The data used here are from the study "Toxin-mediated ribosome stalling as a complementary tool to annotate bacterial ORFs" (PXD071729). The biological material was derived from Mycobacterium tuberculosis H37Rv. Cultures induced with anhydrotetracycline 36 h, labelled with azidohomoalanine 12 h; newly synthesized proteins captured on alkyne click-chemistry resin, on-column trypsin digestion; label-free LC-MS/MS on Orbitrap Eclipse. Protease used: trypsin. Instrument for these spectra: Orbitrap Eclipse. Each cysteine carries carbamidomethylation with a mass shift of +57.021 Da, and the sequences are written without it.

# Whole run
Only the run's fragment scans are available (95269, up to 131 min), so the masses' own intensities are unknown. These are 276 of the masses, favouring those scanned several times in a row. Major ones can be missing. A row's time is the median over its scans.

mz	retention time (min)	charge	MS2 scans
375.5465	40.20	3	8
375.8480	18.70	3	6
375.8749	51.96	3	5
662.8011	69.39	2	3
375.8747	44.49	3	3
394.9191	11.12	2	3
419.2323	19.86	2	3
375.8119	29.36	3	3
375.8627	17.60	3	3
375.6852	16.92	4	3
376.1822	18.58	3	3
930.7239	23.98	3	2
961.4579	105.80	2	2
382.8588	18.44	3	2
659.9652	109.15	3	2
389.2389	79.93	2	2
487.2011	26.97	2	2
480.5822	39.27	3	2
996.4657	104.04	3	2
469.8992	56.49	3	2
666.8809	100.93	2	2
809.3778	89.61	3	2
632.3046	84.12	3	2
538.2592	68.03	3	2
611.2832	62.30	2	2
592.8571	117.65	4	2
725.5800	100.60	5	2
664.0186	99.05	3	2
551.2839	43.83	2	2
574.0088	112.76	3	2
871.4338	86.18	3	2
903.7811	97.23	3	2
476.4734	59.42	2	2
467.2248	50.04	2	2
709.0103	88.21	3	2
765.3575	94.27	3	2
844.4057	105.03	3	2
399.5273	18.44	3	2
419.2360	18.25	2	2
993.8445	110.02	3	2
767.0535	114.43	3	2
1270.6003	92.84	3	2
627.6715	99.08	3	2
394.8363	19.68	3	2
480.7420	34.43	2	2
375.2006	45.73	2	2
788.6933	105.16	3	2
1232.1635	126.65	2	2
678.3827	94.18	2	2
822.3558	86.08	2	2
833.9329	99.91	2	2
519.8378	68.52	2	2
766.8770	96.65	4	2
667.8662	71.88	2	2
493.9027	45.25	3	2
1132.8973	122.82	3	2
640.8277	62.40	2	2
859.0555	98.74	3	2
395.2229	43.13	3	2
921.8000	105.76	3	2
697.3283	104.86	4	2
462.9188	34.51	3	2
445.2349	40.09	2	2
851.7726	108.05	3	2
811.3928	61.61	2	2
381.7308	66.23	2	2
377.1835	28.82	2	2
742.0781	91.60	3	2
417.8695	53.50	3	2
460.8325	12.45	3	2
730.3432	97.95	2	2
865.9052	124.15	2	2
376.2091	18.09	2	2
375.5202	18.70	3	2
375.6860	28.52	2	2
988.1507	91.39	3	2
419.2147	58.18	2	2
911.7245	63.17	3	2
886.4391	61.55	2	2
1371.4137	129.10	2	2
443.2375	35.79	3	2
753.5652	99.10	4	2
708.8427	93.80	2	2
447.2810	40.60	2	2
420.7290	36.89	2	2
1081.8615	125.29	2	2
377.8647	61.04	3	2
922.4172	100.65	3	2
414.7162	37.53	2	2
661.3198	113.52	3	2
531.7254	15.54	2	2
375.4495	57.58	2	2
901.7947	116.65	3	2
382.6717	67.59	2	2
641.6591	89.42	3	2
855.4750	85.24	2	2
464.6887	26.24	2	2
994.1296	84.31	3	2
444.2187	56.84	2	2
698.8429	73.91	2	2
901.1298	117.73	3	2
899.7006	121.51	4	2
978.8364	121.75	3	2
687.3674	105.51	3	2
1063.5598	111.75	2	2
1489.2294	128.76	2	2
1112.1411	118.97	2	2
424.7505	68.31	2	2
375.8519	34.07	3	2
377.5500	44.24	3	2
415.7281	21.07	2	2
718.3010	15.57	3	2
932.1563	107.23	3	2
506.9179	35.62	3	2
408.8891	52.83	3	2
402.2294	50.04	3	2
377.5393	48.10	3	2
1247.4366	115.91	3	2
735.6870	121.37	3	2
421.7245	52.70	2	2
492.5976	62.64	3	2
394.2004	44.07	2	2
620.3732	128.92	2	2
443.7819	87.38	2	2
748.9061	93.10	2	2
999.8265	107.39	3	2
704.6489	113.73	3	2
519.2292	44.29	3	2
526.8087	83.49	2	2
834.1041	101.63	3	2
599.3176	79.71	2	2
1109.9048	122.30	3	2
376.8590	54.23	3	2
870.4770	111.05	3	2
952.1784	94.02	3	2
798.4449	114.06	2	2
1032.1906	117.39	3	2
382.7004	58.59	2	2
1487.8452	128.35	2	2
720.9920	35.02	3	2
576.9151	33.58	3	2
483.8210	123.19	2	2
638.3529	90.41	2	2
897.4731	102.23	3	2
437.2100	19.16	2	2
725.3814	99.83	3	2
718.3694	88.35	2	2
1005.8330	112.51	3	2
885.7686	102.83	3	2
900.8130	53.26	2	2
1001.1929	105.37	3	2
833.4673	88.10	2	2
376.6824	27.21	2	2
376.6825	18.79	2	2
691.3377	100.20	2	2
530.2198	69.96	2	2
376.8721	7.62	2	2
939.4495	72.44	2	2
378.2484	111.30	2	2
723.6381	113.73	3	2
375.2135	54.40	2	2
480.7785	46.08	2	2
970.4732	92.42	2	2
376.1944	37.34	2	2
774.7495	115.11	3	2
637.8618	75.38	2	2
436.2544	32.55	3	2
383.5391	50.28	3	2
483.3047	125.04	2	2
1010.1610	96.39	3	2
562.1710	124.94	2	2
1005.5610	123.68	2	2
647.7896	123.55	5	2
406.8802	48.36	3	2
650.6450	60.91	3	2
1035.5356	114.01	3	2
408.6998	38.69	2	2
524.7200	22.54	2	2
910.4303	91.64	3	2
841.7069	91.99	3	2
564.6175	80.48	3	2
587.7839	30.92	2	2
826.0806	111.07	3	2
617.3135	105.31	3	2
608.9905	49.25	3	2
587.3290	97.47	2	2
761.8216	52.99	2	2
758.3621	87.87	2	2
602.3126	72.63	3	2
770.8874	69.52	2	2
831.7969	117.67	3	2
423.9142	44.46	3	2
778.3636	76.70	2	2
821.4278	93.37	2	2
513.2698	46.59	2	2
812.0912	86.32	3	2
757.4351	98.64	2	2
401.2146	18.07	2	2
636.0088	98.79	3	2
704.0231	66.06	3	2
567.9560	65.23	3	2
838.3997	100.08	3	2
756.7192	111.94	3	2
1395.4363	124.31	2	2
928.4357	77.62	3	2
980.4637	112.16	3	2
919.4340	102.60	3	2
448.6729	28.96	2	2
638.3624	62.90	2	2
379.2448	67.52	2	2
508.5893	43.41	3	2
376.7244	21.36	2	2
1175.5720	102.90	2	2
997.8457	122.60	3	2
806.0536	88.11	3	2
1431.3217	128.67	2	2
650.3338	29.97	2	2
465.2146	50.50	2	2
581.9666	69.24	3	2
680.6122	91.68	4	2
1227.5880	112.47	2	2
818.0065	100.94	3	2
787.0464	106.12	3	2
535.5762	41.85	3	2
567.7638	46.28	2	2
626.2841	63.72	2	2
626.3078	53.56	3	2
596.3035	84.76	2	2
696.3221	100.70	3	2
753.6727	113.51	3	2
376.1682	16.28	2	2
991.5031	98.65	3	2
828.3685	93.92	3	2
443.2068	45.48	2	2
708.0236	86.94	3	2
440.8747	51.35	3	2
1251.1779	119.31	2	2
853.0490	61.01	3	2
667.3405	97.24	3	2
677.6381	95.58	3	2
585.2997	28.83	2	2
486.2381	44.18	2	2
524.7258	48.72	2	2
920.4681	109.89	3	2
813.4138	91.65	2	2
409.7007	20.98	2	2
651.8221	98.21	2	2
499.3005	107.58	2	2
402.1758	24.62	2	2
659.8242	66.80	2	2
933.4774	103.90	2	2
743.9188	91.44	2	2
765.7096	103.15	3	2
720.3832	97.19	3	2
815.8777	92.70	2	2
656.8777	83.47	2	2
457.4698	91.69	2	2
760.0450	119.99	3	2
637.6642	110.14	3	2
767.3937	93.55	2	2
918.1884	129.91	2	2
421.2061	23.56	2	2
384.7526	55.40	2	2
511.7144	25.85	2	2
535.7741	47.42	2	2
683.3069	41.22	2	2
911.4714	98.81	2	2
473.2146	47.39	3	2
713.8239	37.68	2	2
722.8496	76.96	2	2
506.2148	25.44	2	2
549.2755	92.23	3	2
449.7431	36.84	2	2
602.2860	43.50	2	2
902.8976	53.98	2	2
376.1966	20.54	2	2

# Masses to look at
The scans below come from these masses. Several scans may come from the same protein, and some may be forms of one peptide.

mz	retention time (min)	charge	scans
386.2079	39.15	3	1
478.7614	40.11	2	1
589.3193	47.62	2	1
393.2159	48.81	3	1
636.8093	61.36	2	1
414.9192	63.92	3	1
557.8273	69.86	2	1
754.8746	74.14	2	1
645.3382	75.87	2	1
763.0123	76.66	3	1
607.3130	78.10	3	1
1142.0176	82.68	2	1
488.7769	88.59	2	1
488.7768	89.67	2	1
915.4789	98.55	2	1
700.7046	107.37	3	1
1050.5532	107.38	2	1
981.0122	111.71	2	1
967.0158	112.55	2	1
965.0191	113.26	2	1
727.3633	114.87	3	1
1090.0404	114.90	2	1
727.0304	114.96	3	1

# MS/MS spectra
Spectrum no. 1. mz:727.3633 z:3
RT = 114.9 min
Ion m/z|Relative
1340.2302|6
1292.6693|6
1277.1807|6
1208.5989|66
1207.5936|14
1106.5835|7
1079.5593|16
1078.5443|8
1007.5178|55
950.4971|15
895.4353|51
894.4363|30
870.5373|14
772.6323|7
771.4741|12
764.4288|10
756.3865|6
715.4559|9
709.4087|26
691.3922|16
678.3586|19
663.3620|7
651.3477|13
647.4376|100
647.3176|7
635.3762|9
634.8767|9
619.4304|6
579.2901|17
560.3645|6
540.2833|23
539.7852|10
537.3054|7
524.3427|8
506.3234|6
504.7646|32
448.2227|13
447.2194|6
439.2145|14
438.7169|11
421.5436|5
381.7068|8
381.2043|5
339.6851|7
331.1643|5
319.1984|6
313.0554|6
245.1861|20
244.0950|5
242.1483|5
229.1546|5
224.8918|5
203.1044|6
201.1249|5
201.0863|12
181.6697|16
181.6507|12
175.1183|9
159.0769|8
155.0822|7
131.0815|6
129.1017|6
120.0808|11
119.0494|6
Candidate peptides:
1. SAVDIAQAMDAVGGELNAFTAK selected as M+1	90%
Protein: Polyribonucleotide nucleotidyltransferase (gpsI, A0A655IDY8) (or a close relative)
Matched peaks: 1007.5178 = y_10, 950.4971 = y_9, 651.3477 = y_6, 120.0808 = imm. F, 764.4288 = y_7, 159.0769 = b_2, 537.3054 = y_5, 1106.5835 = y_11, 129.1017 = y_1-H2O, 319.1984 = y_3, 756.3865 = b_8, 131.0815 = a_2, 201.1249 = y_2-NH3, 244.0950 = internal GGE

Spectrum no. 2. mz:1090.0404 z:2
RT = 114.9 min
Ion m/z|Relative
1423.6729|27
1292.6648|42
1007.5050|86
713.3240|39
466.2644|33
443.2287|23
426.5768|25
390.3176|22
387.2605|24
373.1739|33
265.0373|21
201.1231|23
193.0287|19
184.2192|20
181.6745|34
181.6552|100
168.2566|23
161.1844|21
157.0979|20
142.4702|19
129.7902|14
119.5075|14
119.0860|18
Candidate peptides:
1. SAVDIAQAMDAVGGELNAFTAK	60%
2. none of these	40%
Protein: Polyribonucleotide nucleotidyltransferase (gpsI, A0A655IDY8) (or a close relative), if the peptide is right
Matched peaks: 1007.5050 = y_10, 1292.6648 = y_13, 466.2644 = y_4, 373.1739 = b_4, 1423.6729 = y_14, 201.1231 = y_2-NH3

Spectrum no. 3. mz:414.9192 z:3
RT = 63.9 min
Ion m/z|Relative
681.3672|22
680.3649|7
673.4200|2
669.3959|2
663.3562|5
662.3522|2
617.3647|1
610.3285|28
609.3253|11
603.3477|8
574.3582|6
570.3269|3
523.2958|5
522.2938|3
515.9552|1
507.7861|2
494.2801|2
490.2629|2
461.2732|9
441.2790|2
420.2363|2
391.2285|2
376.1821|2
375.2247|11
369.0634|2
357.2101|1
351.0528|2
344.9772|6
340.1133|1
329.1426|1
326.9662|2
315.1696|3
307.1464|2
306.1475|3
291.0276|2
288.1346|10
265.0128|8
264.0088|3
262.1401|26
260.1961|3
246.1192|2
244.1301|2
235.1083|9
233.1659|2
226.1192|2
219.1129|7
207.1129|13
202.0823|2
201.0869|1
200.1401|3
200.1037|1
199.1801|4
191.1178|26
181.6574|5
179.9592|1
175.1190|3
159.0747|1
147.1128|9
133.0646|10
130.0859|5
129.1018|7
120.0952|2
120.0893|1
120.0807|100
Candidate peptides:
1. KIQAEVLSNLK	90%
Protein: Conserved protein (Rv3718c, I6XI16)
Matched peaks: 147.1128 = y_1, 461.2732 = y_4, 129.1018 = y_1-H2O, 574.3582 = y_5, 130.0859 = y_1-NH3, 570.3269 = b_5, 260.1961 = y_2, 669.3959 = b_6, 441.2790 = b_4, 673.4200 = y_6, 357.2101 = y_3-NH3

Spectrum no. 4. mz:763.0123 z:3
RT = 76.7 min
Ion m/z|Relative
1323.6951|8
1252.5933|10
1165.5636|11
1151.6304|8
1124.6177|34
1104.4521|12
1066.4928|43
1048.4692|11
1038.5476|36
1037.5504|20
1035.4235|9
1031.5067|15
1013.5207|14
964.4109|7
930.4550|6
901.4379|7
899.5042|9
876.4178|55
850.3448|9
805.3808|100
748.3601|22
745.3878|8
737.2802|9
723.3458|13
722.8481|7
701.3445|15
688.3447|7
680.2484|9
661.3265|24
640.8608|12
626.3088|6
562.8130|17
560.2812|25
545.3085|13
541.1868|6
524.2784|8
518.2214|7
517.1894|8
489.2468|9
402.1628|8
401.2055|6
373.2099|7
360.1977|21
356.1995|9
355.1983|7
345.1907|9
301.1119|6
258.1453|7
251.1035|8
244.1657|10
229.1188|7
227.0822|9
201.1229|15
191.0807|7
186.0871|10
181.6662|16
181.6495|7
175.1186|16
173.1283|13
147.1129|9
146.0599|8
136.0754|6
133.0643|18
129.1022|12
Candidate peptides:
1. ANDTDYGLNASVW[+3.9949]AGSTAEGQR	90%
Protein: Putative succinate-semialdehyde dehydrogenase [NADP(+)] 2 (gabD2, P9WNX7)
Matched peaks: 805.3808 = y_8, 876.4178 = y_9, 1066.4928 = y_10, 560.2812 = y_5, 661.3265 = y_6, 748.3601 = y_7, 360.1977 = y_3, 175.1186 = y_1, 1104.4521 = b_11-H2O, 1048.4692 = y_10-H2O, 1165.5636 = y_11, 1252.5933 = y_12, 186.0871 = b_2, 850.3448 = b_8, 680.2484 = b_6, 737.2802 = b_7, 1035.4235 = b_10, 489.2468 = y_4, 402.1628 = b_4, 517.1894 = b_5, 964.4109 = b_9, 258.1453 = internal ASV, 136.0754 = imm. Y, 301.1119 = b_3

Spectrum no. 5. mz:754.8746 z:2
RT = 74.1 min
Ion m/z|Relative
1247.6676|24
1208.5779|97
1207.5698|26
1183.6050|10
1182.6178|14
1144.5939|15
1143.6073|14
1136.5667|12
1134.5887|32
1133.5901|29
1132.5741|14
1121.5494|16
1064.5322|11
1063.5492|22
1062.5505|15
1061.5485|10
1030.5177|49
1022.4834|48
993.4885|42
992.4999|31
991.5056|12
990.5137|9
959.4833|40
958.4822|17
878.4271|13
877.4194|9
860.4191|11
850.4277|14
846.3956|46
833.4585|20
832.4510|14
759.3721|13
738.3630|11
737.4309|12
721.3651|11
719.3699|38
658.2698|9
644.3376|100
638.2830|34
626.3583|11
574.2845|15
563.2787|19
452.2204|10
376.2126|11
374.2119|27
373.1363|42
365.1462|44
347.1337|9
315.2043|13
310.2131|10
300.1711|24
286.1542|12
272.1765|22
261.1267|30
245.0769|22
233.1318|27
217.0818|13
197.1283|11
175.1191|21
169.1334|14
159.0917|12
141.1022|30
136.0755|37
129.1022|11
Candidate peptides:
1. SYDVM[+15.9949]SAIGPSPLR	60%
2. none of these	40%
Protein: Carboxyltransferase domain-containing protein (Rv0263c, P95220), if the peptide is right
Matched peaks: 136.0755 = imm. Y, 175.1191 = y_1, 1143.6073 = y_11, 626.3583 = y_6
Probable co-eluting peptide: IWSQCLGVSSVDR, 2+, precursor 753.87. Ions: 300.1711 = b_2, 563.2787 = y_5, 719.3699 = y_7, 832.4510 = y_8, 1207.5698 = y_11

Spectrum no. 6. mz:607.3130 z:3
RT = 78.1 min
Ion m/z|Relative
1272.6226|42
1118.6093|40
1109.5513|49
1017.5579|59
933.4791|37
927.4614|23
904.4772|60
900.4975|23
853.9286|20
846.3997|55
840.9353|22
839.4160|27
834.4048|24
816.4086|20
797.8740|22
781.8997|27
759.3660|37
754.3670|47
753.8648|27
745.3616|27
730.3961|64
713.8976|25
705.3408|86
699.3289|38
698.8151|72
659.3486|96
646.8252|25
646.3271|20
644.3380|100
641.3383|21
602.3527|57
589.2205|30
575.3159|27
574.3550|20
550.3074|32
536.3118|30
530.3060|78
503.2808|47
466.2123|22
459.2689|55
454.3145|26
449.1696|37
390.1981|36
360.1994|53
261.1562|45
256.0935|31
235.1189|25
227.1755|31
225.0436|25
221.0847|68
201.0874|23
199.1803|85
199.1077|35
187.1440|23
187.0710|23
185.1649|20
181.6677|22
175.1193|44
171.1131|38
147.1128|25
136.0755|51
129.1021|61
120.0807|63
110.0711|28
Candidate peptides:
1. ILSPHYSEYQVLEGGK	99%
Protein: Conserved protein (Rv3718c, I6XI16)
Matched peaks: 705.3408 = y_12++, 199.1803 = a_2, 530.3060 = b_5-H2O, 129.1021 = y_1-H2O, 602.3527 = y_6, 136.0755 = imm. Y, 1109.5513 = y_10, 754.3670 = y_13++ M+1, 503.2808 = y_5, 261.1562 = y_3, 1272.6226 = y_11, 390.1981 = y_4, 227.1755 = b_2, 110.0711 = imm. H, 745.3616 = y_13-NH3++, 753.8648 = y_13++, 147.1128 = y_1, 927.4614 = b_8, 853.9286 = y_15++
Probable co-eluting peptide: RVVVSKDDTVIVDGGGTAEAVANR, 4+, precursor 607.83. Ions: 175.1193 = y_1, 360.1994 = y_3, 454.3145 = b_4, 459.2689 = y_4, 659.3486 = y_6

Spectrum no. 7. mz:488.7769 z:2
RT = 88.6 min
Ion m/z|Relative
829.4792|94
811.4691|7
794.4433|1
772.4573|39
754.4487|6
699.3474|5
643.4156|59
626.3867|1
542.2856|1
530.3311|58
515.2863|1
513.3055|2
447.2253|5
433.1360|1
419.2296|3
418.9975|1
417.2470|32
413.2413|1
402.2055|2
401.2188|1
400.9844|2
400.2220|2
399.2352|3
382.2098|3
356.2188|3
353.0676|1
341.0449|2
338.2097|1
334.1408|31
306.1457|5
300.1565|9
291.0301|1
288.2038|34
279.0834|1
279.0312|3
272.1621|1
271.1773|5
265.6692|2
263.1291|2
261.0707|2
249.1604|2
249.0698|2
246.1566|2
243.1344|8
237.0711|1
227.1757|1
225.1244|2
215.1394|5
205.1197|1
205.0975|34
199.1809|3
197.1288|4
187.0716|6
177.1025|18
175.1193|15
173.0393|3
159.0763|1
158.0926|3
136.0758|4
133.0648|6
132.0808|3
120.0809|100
Candidate peptides: no peptide assigned

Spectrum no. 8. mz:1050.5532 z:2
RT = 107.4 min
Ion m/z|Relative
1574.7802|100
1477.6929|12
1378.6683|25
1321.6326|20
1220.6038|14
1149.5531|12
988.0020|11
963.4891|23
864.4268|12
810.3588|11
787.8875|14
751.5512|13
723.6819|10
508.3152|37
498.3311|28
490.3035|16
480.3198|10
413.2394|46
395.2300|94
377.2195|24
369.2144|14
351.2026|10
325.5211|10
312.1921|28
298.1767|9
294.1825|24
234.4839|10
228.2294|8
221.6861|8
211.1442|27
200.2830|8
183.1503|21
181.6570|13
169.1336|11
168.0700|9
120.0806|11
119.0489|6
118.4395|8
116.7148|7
Candidate peptides:
1. PLTTIPVGTAADVEAAFAEAR	99%
Protein: Putative succinate-semialdehyde dehydrogenase [NADP(+)] 2 (gabD2, P9WNX7)
Matched peaks: 1574.7802 = y_16, 395.2300 = b_4-H2O, 413.2394 = b_4, 508.3152 = b_5-H2O, 312.1921 = b_3, 211.1442 = b_2, 1378.6683 = y_14, 294.1825 = b_3-H2O, 963.4891 = y_9, 183.1503 = a_2, 1321.6326 = y_13, 787.8875 = y_16++, 1149.5531 = y_11, 864.4268 = y_8, 120.0806 = imm. F

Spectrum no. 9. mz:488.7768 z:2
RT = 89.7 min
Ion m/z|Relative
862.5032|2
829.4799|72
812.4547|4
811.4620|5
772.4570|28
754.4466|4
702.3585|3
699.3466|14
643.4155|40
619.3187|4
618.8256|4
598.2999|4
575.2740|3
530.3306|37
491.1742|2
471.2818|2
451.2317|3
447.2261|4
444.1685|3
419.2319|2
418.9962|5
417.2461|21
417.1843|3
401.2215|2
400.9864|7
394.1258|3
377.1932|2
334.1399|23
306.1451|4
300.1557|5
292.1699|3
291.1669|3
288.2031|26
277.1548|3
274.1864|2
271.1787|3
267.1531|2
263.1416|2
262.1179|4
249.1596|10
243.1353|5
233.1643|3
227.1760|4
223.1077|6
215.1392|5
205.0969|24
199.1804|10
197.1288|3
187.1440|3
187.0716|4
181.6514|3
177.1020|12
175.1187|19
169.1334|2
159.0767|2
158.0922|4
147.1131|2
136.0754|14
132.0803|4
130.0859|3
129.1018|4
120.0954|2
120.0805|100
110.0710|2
Candidate peptides: unassigned

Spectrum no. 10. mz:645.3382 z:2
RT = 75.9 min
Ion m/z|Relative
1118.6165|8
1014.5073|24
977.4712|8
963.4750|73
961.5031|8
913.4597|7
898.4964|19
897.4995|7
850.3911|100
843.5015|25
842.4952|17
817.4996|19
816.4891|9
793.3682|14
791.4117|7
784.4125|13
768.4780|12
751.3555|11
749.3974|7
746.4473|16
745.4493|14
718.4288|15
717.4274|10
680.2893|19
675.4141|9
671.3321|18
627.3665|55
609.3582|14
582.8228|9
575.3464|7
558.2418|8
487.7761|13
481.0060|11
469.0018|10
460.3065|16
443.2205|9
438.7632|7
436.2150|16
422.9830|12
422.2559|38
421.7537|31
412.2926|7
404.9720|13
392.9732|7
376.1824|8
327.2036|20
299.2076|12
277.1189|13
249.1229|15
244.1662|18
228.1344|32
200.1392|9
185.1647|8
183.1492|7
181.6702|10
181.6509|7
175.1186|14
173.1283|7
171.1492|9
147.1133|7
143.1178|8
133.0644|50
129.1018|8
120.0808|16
Candidate peptides:
1. GGLVLGLEDSSSR	99%
Protein: Polyribonucleotide nucleotidyltransferase (gpsI, A0A655IDY8) (or a close relative)
Matched peaks: 850.3911 = y_8, 963.4750 = y_9, 228.1344 = b_3, 327.2036 = b_4, 680.2893 = y_6, 436.2150 = y_4, 175.1186 = y_1, 793.3682 = y_7, 299.2076 = a_4, 200.1392 = a_3
Probable co-eluting peptide: FETELLDHMR, 2+, precursor 645.81. Ions: 277.1189 = b_2, 443.2205 = y_3, 558.2418 = y_4, 671.3321 = y_5, 784.4125 = y_6, 913.4597 = y_7, 1014.5073 = y_8

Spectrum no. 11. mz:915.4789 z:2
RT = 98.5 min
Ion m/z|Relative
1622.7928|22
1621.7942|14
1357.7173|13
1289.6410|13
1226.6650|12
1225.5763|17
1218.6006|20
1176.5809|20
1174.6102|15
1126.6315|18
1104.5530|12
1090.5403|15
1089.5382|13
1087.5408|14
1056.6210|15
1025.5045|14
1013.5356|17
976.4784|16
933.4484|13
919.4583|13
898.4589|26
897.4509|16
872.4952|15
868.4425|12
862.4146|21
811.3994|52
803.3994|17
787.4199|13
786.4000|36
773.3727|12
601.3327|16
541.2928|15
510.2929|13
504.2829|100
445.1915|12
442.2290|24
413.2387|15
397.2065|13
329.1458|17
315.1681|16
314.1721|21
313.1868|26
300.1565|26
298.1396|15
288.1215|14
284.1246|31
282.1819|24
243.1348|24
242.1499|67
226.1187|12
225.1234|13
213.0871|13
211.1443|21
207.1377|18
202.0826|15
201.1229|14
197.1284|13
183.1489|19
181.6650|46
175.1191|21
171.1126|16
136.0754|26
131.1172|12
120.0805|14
Candidate peptides:
1. IQAEVLSNLKTELEGDA	90%
Protein: Conserved protein (Rv3718c, I6XI16)
Matched peaks: 242.1499 = b_2, 786.4000 = y_15-NH3++, 313.1868 = b_3, 442.2290 = b_4, 862.4146 = y_8, 1176.5809 = y_11, 1090.5403 = y_10 M+1, 541.2928 = b_5, 225.1234 = b_2-NH3, 1089.5382 = y_10

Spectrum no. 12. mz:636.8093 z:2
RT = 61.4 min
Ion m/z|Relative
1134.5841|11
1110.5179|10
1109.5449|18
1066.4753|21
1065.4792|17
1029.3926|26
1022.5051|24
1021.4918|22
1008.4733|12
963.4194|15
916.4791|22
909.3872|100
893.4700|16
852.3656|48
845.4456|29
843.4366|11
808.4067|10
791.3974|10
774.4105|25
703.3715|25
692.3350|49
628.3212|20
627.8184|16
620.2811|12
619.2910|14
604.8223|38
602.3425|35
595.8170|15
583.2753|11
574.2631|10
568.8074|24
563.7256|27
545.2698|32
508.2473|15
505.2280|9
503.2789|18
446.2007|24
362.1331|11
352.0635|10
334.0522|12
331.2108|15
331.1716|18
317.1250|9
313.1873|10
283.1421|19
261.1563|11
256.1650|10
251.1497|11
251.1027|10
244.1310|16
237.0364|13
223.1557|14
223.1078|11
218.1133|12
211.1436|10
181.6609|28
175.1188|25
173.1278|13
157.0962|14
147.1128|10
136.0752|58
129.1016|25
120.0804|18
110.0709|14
Relative to scan 6, the neutral mass is about 547.31 Da lighter. Shared peaks include that scan's y_1, y_3, y_5, y_6 and y_10.
Candidate peptides:
1. YSEYQVLEGGK	99%
Protein: Conserved protein (Rv3718c, I6XI16)
Matched peaks: 136.0752 = imm. Y, 602.3425 = y_6, 129.1016 = y_1-H2O, 1022.5051 = y_9, 503.2789 = y_5, 1109.5449 = y_10, 893.4700 = y_8, 244.1310 = y_3-NH3, 362.1331 = b_3-H2O, 223.1078 = a_2, 261.1563 = y_3, 147.1128 = y_1, 251.1027 = b_2

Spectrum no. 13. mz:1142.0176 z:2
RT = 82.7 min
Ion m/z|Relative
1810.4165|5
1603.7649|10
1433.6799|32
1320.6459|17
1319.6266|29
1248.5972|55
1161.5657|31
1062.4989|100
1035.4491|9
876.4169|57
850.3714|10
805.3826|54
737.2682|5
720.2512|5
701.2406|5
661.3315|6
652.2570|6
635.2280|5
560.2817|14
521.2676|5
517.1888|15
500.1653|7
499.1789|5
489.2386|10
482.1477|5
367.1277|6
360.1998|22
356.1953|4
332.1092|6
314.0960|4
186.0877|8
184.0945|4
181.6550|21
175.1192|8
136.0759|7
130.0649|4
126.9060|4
Relative to scan 4, the neutral mass is about 3.99 Da lighter. The peaks in common include that scan's b_7, y_1, y_3, y_4, y_5, y_6, y_8 and y_9. Moved by the same mass: scan 4's y_10 to 1062.4989, y_11 to 1161.5657, y_12 to 1248.5972.
Candidate peptides:
1. ANDTDYGLNASVWAGSTAEGQR	99%
Protein: Putative succinate-semialdehyde dehydrogenase [NADP(+)] 2 (gabD2, P9WNX7)
Matched peaks: 1062.4989 = y_10, 876.4169 = y_9, 1248.5972 = y_12, 805.3826 = y_8, 1433.6799 = y_14, 1161.5657 = y_11, 1319.6266 = y_13, 360.1998 = y_3, 517.1888 = b_5, 560.2817 = y_5, 489.2386 = y_4, 1035.4491 = b_10, 175.1192 = y_1, 186.0877 = b_2, 500.1653 = b_5-NH3, 136.0759 = imm. Y, 661.3315 = y_6, 332.1092 = internal DTD, 720.2512 = b_7-NH3, 737.2682 = b_7, 499.1789 = b_5-H2O, 356.1953 = internal GLNA, 314.0960 = internal DTD-H2O

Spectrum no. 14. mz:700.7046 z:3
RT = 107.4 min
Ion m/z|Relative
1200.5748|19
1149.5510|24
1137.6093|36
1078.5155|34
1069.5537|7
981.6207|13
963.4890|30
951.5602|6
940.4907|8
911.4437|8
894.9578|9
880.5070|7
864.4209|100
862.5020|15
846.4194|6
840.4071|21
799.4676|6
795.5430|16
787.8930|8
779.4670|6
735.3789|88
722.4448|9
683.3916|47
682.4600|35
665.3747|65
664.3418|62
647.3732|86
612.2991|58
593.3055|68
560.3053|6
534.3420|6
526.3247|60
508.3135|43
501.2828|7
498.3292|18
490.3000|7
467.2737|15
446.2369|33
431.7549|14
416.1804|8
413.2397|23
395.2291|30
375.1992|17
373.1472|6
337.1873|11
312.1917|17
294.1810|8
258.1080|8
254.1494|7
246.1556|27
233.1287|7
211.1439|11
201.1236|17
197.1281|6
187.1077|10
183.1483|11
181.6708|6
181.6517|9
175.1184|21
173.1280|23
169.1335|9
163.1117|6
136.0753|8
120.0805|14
Same neutral mass as scan 8, at another charge and at about the same time. Recurring here: that scan's b_2, b_3, b_4, y_8, y_9, y_11 and y_16++.
Candidate peptides:
1. PLTTIPVGTAADVEAAFAEAR	99%
Protein: Putative succinate-semialdehyde dehydrogenase [NADP(+)] 2 (gabD2, P9WNX7)
Matched peaks: 864.4209 = y_8, 735.3789 = y_7, 593.3055 = y_5, 664.3418 = y_6, 526.3247 = b_5, 508.3135 = b_5-H2O, 1137.6093 = b_12, 1078.5155 = y_10, 446.2369 = y_4, 395.2291 = b_4-H2O, 963.4890 = y_9, 246.1556 = y_2, 1149.5510 = y_11, 413.2397 = b_4, 175.1184 = y_1, 498.3292 = a_5, 312.1917 = b_3, 375.1992 = y_3, 862.5020 = b_9-H2O, 120.0805 = imm. F, 211.1439 = b_2, 183.1483 = a_2, 722.4448 = b_7, 894.9578 = y_18++, 169.1335 = internal PV-CO, 294.1810 = b_3-H2O, 787.8930 = y_16++, 258.1080 = internal AAD, 880.5070 = b_9, 254.1494 = internal PVG, 951.5602 = b_10, 197.1281 = internal PV, 846.4194 = y_8-H2O, 779.4670 = b_8

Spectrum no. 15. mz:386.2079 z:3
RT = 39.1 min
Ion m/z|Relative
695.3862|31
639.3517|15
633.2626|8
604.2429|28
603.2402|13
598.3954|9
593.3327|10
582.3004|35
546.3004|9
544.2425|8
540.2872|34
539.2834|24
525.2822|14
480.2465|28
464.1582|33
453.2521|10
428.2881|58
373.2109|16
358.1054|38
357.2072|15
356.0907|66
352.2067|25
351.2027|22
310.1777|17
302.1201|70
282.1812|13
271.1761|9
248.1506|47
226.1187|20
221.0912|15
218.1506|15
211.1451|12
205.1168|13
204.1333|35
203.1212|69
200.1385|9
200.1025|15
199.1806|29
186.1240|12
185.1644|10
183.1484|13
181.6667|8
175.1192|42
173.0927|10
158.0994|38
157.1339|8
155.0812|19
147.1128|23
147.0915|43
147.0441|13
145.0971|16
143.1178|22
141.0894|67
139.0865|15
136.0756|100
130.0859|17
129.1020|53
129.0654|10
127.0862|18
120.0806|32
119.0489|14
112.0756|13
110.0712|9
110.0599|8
Candidate peptides:
1. YGAAVLGPHGSK	80%
2. none of these	20%
Protein: Polyribonucleotide nucleotidyltransferase (gpsI, A0A655IDY8) (or a close relative), if the peptide is right
Matched peaks: 136.0756 = imm. Y, 129.1020 = y_1-H2O, 582.3004 = y_6, 695.3862 = y_7, 147.1128 = y_1, 130.0859 = y_1-NH3, 221.0912 = b_2, 525.2822 = y_5, 110.0712 = imm. H

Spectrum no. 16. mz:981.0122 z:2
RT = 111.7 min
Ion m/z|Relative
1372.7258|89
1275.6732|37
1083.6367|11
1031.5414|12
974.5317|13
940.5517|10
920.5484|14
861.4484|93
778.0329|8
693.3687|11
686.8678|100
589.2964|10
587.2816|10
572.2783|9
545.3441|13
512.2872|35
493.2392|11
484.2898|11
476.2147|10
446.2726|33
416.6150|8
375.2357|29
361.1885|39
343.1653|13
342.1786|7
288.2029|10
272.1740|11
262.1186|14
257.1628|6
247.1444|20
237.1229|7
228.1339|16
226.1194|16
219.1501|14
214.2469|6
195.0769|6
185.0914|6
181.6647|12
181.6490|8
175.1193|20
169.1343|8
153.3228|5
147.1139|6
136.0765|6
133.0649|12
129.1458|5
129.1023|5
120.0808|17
Candidate peptides:
1. VFNLDPPFGIPATVW[+31.9898]QK	90%
Protein: Putative succinate-semialdehyde dehydrogenase [NADP(+)] 2 (gabD2, P9WNX7)
Matched peaks: 686.8678 = y_12++, 861.4484 = y_7, 1372.7258 = y_12, 361.1885 = b_3, 1275.6732 = y_11, 512.2872 = internal PPFGI, 247.1444 = b_2, 120.0808 = imm. F, 228.1339 = internal NL, 262.1186 = internal FN, 219.1501 = a_2, 974.5317 = y_8, 1031.5414 = y_9, 493.2392 = y_3, 476.2147 = y_3-NH3, 587.2816 = internal PATVW[+31.9898], 589.2964 = b_5, 572.2783 = b_5-NH3, 342.1786 = internal PPF, 257.1628 = y_2-H2O, 147.1139 = y_1, 129.1023 = y_1-H2O

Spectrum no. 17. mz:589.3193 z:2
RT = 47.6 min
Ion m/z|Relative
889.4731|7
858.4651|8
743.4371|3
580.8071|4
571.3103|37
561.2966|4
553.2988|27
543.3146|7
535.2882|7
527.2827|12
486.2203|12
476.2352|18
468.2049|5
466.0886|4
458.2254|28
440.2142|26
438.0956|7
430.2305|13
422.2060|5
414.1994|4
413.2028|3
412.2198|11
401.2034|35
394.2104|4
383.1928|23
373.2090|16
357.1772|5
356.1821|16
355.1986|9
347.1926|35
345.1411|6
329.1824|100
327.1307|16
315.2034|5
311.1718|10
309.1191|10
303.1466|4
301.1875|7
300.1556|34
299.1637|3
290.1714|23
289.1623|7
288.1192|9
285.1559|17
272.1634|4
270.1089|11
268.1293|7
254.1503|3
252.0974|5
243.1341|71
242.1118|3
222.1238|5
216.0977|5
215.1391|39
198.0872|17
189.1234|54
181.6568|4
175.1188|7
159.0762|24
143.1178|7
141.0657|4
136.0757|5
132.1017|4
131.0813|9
Candidate peptides:
1. YRDLVIENR	90%
Protein: Putative succinate-semialdehyde dehydrogenase [NADP(+)] 2 (gabD2, P9WNX7)
Matched peaks: 858.4651 = y_7, 889.4731 = b_7, 289.1623 = y_2, 175.1188 = y_1, 136.0757 = imm. Y, 580.8071 = parent-NH3++, 303.1466 = b_2-NH3, 743.4371 = y_6

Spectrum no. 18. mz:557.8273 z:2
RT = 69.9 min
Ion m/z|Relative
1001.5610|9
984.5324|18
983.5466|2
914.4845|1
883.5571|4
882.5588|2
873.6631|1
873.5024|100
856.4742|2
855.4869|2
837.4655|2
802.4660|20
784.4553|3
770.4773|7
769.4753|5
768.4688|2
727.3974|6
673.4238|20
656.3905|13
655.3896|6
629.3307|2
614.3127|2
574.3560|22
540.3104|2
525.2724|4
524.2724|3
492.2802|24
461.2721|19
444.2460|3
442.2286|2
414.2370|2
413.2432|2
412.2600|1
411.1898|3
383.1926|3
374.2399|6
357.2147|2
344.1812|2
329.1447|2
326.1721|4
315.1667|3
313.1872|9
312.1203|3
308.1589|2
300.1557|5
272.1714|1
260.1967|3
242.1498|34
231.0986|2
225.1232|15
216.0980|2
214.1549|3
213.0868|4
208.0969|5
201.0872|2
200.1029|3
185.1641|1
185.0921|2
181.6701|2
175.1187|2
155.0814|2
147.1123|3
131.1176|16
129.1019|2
Against scan 3, the neutral mass is about 128.10 Da lighter. Recurring here: that scan's y_1, y_2, y_4, y_5 and y_6. Shifted by that mass: that scan's b_4 to 313.1872 (b_3 here), b_5 to 442.2286 (b_4 here).
Candidate peptides:
1. IQAEVLSNLK	99%
Protein: Conserved protein (Rv3718c, I6XI16)
Matched peaks: 873.5024 = y_8, 242.1498 = b_2, 492.2802 = y_9-H2O++, 574.3560 = y_5, 802.4660 = y_7, 673.4238 = y_6, 461.2721 = y_4, 984.5324 = y_9-NH3, 225.1232 = b_2-NH3, 656.3905 = y_6-NH3, 1001.5610 = y_9, 313.1872 = b_3, 374.2399 = y_3, 300.1557 = internal AEV, 444.2460 = y_4-NH3, 784.4553 = y_7-H2O, 214.1549 = a_2, 315.1667 = internal LSN, 260.1967 = y_2, 200.1029 = internal QA, 147.1123 = y_1, 524.2724 = b_5-NH3, 856.4742 = y_8-NH3, 855.4869 = y_8-H2O, 329.1447 = internal QAE, 442.2286 = b_4, 983.5466 = y_9-H2O, 201.0872 = internal AE, 357.2147 = y_3-NH3, 129.1019 = y_1-H2O, 414.2370 = a_4

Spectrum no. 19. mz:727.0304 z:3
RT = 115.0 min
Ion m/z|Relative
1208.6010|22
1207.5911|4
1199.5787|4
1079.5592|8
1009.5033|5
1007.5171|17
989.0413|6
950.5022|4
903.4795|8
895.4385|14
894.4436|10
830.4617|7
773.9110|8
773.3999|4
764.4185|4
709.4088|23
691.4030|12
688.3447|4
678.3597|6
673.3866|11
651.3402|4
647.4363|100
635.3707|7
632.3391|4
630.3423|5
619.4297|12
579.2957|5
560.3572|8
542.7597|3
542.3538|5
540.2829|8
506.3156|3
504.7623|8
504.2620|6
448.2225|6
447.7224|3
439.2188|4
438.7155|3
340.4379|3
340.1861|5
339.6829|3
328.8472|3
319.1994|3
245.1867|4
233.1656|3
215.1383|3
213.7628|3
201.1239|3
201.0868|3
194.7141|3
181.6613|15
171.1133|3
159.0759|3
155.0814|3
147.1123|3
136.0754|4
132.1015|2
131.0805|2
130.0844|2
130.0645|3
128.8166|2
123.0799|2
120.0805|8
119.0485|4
Candidate peptides:
1. SAVDIAQAMDAVGGELNAFTAK	90%
Protein: Polyribonucleotide nucleotidyltransferase (gpsI, A0A655IDY8) (or a close relative)
Matched peaks: 1007.5171 = y_10, 895.4385 = y_18-NH3++, 120.0805 = imm. F, 504.2620 = y_10++, 950.5022 = y_9, 764.4185 = y_7, 651.3402 = y_6, 201.1239 = y_2-NH3, 319.1994 = y_3, 147.1123 = y_1, 159.0759 = b_2, 131.0805 = a_2, 130.0844 = y_1-NH3

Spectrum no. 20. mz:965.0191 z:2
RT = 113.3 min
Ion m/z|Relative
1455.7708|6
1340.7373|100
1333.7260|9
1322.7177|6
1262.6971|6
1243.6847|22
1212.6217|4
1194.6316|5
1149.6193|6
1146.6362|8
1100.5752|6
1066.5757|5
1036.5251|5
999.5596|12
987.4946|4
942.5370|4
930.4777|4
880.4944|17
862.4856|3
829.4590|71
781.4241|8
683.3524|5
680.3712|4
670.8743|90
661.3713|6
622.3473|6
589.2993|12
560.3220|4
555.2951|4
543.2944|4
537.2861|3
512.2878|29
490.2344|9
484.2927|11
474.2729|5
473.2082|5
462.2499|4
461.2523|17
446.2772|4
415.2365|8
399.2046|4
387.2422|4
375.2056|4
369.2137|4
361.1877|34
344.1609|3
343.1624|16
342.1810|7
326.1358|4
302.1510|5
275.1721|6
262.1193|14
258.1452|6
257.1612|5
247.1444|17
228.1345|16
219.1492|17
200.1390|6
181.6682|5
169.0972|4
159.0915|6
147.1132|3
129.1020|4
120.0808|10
Against scan 16, the neutral mass is about 31.99 Da lighter. The peaks in common include scan 16's b_2, b_3, b_5 and y_1. Shifted by that mass: that scan's y_3 to 461.2523, y_7 to 829.4590, y_8 to 942.5370, y_9 to 999.5596, y_11 to 1243.6847.
Candidate peptides:
1. VFNLDPPFGIPATVWQK	99%
Protein: Putative succinate-semialdehyde dehydrogenase [NADP(+)] 2 (gabD2, P9WNX7)
Matched peaks: 1340.7373 = y_12, 670.8743 = y_12++, 829.4590 = y_7, 361.1877 = b_3, 512.2878 = internal PPFGI, 1243.6847 = y_11, 219.1492 = a_2, 247.1444 = b_2, 461.2523 = y_3, 343.1624 = internal NLD, 228.1345 = internal NL, 262.1193 = internal FN, 999.5596 = y_9, 589.2993 = b_5, 120.0808 = imm. F, 490.2344 = internal FNLD, 1146.6362 = y_10, 415.2365 = internal PFGI, 342.1810 = internal PPF, 1100.5752 = b_10, 622.3473 = y_11++, 159.0915 = imm. W, 661.3713 = y_5, 200.1390 = internal NL-CO, 1322.7177 = y_12-H2O, 1455.7708 = y_13, 258.1452 = y_2-NH3, 275.1721 = y_2, 683.3524 = internal PATVWQ, 474.2729 = b_4, 302.1510 = internal PFG, 257.1612 = y_2-H2O, 446.2772 = a_4, 369.2137 = internal PATV, 399.2046 = internal PPFG, 987.4946 = b_9, 942.5370 = y_8, 555.2951 = internal PATVW, 543.2944 = y_4-NH3, 930.4777 = b_8, 169.0972 = internal PA, 129.1020 = y_1-H2O, 560.3220 = y_4, 375.2056 = internal FNL, 147.1132 = y_1, 344.1609 = b_3-NH3

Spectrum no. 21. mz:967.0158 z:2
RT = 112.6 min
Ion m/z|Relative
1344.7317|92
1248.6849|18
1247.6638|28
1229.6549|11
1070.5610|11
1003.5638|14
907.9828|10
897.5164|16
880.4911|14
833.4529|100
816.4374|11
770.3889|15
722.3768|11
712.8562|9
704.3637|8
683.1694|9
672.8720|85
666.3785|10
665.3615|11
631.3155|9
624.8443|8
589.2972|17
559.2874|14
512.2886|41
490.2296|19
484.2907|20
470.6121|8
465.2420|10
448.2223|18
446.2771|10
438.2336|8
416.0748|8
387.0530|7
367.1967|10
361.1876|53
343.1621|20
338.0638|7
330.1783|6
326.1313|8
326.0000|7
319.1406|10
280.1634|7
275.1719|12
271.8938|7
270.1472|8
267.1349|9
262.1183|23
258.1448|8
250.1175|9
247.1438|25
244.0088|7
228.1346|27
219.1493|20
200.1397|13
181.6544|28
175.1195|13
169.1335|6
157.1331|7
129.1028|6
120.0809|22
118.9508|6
Relative to scan 20, the neutral mass is about 3.99 Da heavier. Recurring here: that scan's b_2, b_3, b_5 and y_2. Moved by the same mass: that scan's y_3 to 465.2420, y_5 to 665.3615, y_7 to 833.4529, y_9 to 1003.5638, y_12 to 1344.7317.
Candidate peptides:
1. VFNLDPPFGIPATVW[+3.9949]QK	90%
Protein: Putative succinate-semialdehyde dehydrogenase [NADP(+)] 2 (gabD2, P9WNX7)
Matched peaks: 833.4529 = y_7, 1344.7317 = y_12, 672.8720 = y_12++, 361.1876 = b_3, 512.2886 = internal PPFGI, 228.1346 = internal NL, 247.1438 = b_2, 262.1183 = internal FN, 120.0809 = imm. F, 219.1493 = a_2, 343.1621 = internal NLD, 490.2296 = internal FNLD, 448.2223 = y_3-NH3, 589.2972 = b_5, 559.2874 = internal PATVW[+3.9949], 1003.5638 = y_9, 200.1397 = internal NL-CO, 275.1719 = y_2, 1229.6549 = y_11-H2O, 665.3615 = y_5, 465.2420 = y_3, 319.1406 = internal W[+3.9949]Q, 258.1448 = y_2-NH3, 270.1472 = internal PAT, 129.1028 = y_1-H2O

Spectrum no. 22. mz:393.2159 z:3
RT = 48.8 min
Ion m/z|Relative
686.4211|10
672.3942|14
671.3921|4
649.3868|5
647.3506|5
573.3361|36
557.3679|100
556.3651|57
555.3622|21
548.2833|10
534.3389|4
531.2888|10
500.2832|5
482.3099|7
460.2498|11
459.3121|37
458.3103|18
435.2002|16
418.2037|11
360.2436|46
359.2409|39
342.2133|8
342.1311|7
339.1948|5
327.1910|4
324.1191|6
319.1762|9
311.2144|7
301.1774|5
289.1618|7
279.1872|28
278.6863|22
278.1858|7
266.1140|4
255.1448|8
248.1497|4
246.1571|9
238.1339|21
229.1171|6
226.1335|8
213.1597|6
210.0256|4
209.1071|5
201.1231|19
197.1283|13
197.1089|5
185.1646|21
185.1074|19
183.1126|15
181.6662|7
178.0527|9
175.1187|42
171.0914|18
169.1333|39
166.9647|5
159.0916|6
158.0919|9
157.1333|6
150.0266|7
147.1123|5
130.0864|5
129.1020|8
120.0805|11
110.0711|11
Candidate peptides:
1. YRDLVIENR	90%
Protein: Putative succinate-semialdehyde dehydrogenase [NADP(+)] 2 (gabD2, P9WNX7)
Matched peaks: 175.1187 = y_1, 435.2002 = b_3, 418.2037 = y_3, 531.2888 = y_4, 548.2833 = b_4, 158.0919 = y_1-NH3, 289.1618 = y_2, 647.3506 = b_5

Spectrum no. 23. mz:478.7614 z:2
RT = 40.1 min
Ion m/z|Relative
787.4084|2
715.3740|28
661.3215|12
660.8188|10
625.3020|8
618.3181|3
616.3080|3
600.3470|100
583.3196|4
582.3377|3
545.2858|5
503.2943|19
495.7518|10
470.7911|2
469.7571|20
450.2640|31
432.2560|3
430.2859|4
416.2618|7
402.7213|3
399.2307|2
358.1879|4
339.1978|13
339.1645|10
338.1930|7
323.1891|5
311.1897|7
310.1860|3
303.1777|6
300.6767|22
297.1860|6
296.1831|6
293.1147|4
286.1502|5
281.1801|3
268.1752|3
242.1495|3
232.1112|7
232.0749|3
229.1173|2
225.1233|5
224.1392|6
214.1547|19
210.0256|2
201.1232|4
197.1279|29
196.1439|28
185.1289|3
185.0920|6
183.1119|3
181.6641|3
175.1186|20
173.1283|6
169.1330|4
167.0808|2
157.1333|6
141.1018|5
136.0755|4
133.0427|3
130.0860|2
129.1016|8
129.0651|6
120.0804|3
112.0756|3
Candidate peptides:
1. QLPGEGVTR	95%
Protein: Carboxyltransferase domain-containing protein (Rv0263c, P95220)
Matched peaks: 715.3740 = y_7, 469.7571 = parent-H2O++, 175.1186 = y_1, 214.1547 = a_2, 339.1978 = b_3, 224.1392 = b_2-H2O, 225.1233 = b_2-NH3, 358.1879 = y_7++, 432.2560 = y_4, 242.1495 = b_2, 618.3181 = y_6

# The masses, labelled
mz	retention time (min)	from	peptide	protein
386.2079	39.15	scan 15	YGAAVLGPHGSK (uncertain)	gpsI (or a close relative), if the peptide is right
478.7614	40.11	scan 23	QLPGEGVTR	Carboxyltransferase domain-containing protein (P95220)
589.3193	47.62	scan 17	YRDLVIENR	gabD2
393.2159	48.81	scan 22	YRDLVIENR	gabD2
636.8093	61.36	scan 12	YSEYQVLEGGK	Conserved protein (I6XI16)
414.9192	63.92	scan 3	KIQAEVLSNLK	Conserved protein (I6XI16)
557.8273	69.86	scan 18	IQAEVLSNLK	Conserved protein (I6XI16)
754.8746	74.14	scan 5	SYDVM[+15.9949]SAIGPSPLR (uncertain)	Carboxyltransferase domain-containing protein (P95220), if the peptide is right
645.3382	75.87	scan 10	GGLVLGLEDSSSR	gpsI (or a close relative)
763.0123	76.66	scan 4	ANDTDYGLNASVW[+3.9949]AGSTAEGQR	gabD2
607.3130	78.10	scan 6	ILSPHYSEYQVLEGGK	Conserved protein (I6XI16)
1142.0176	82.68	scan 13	ANDTDYGLNASVWAGSTAEGQR	gabD2
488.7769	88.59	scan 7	unassigned	-
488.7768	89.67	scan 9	unassigned	-
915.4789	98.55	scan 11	IQAEVLSNLKTELEGDA	Conserved protein (I6XI16)
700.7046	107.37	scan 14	PLTTIPVGTAADVEAAFAEAR	gabD2
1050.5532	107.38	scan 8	PLTTIPVGTAADVEAAFAEAR	gabD2
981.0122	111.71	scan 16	VFNLDPPFGIPATVW[+31.9898]QK	gabD2
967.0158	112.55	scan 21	VFNLDPPFGIPATVW[+3.9949]QK	gabD2
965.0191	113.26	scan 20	VFNLDPPFGIPATVWQK	gabD2
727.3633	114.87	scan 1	SAVDIAQAMDAVGGELNAFTAK selected as M+1	gpsI (or a close relative)
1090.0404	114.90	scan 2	SAVDIAQAMDAVGGELNAFTAK (uncertain)	gpsI (or a close relative), if the peptide is right
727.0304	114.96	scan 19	SAVDIAQAMDAVGGELNAFTAK	gpsI (or a close relative)

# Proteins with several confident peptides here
- Scans 1, 10 and 19: 2 peptides of Polyribonucleotide nucleotidyltransferase (gpsI, A0A655IDY8). These scans cover residues 753-774 and 1039-1051 of its 1118 residues. Each could also come from a close relative. Scans 2 and 15 may belong here too.
- Scans 3, 6, 11, 12 and 18: 5 peptides of Conserved protein (Rv3718c, I6XI16). These scans cover residues 33-48 and 130-147 of its 147 residues.
- Scans 4, 8, 13, 14, 16, 17, 20, 21 and 22: 4 peptides of Putative succinate-semialdehyde dehydrogenase [NADP(+)] 2 (gabD2, P9WNX7). These scans cover residues 37-57, 78-86, 407-428 and 486-502 of its 518 residues.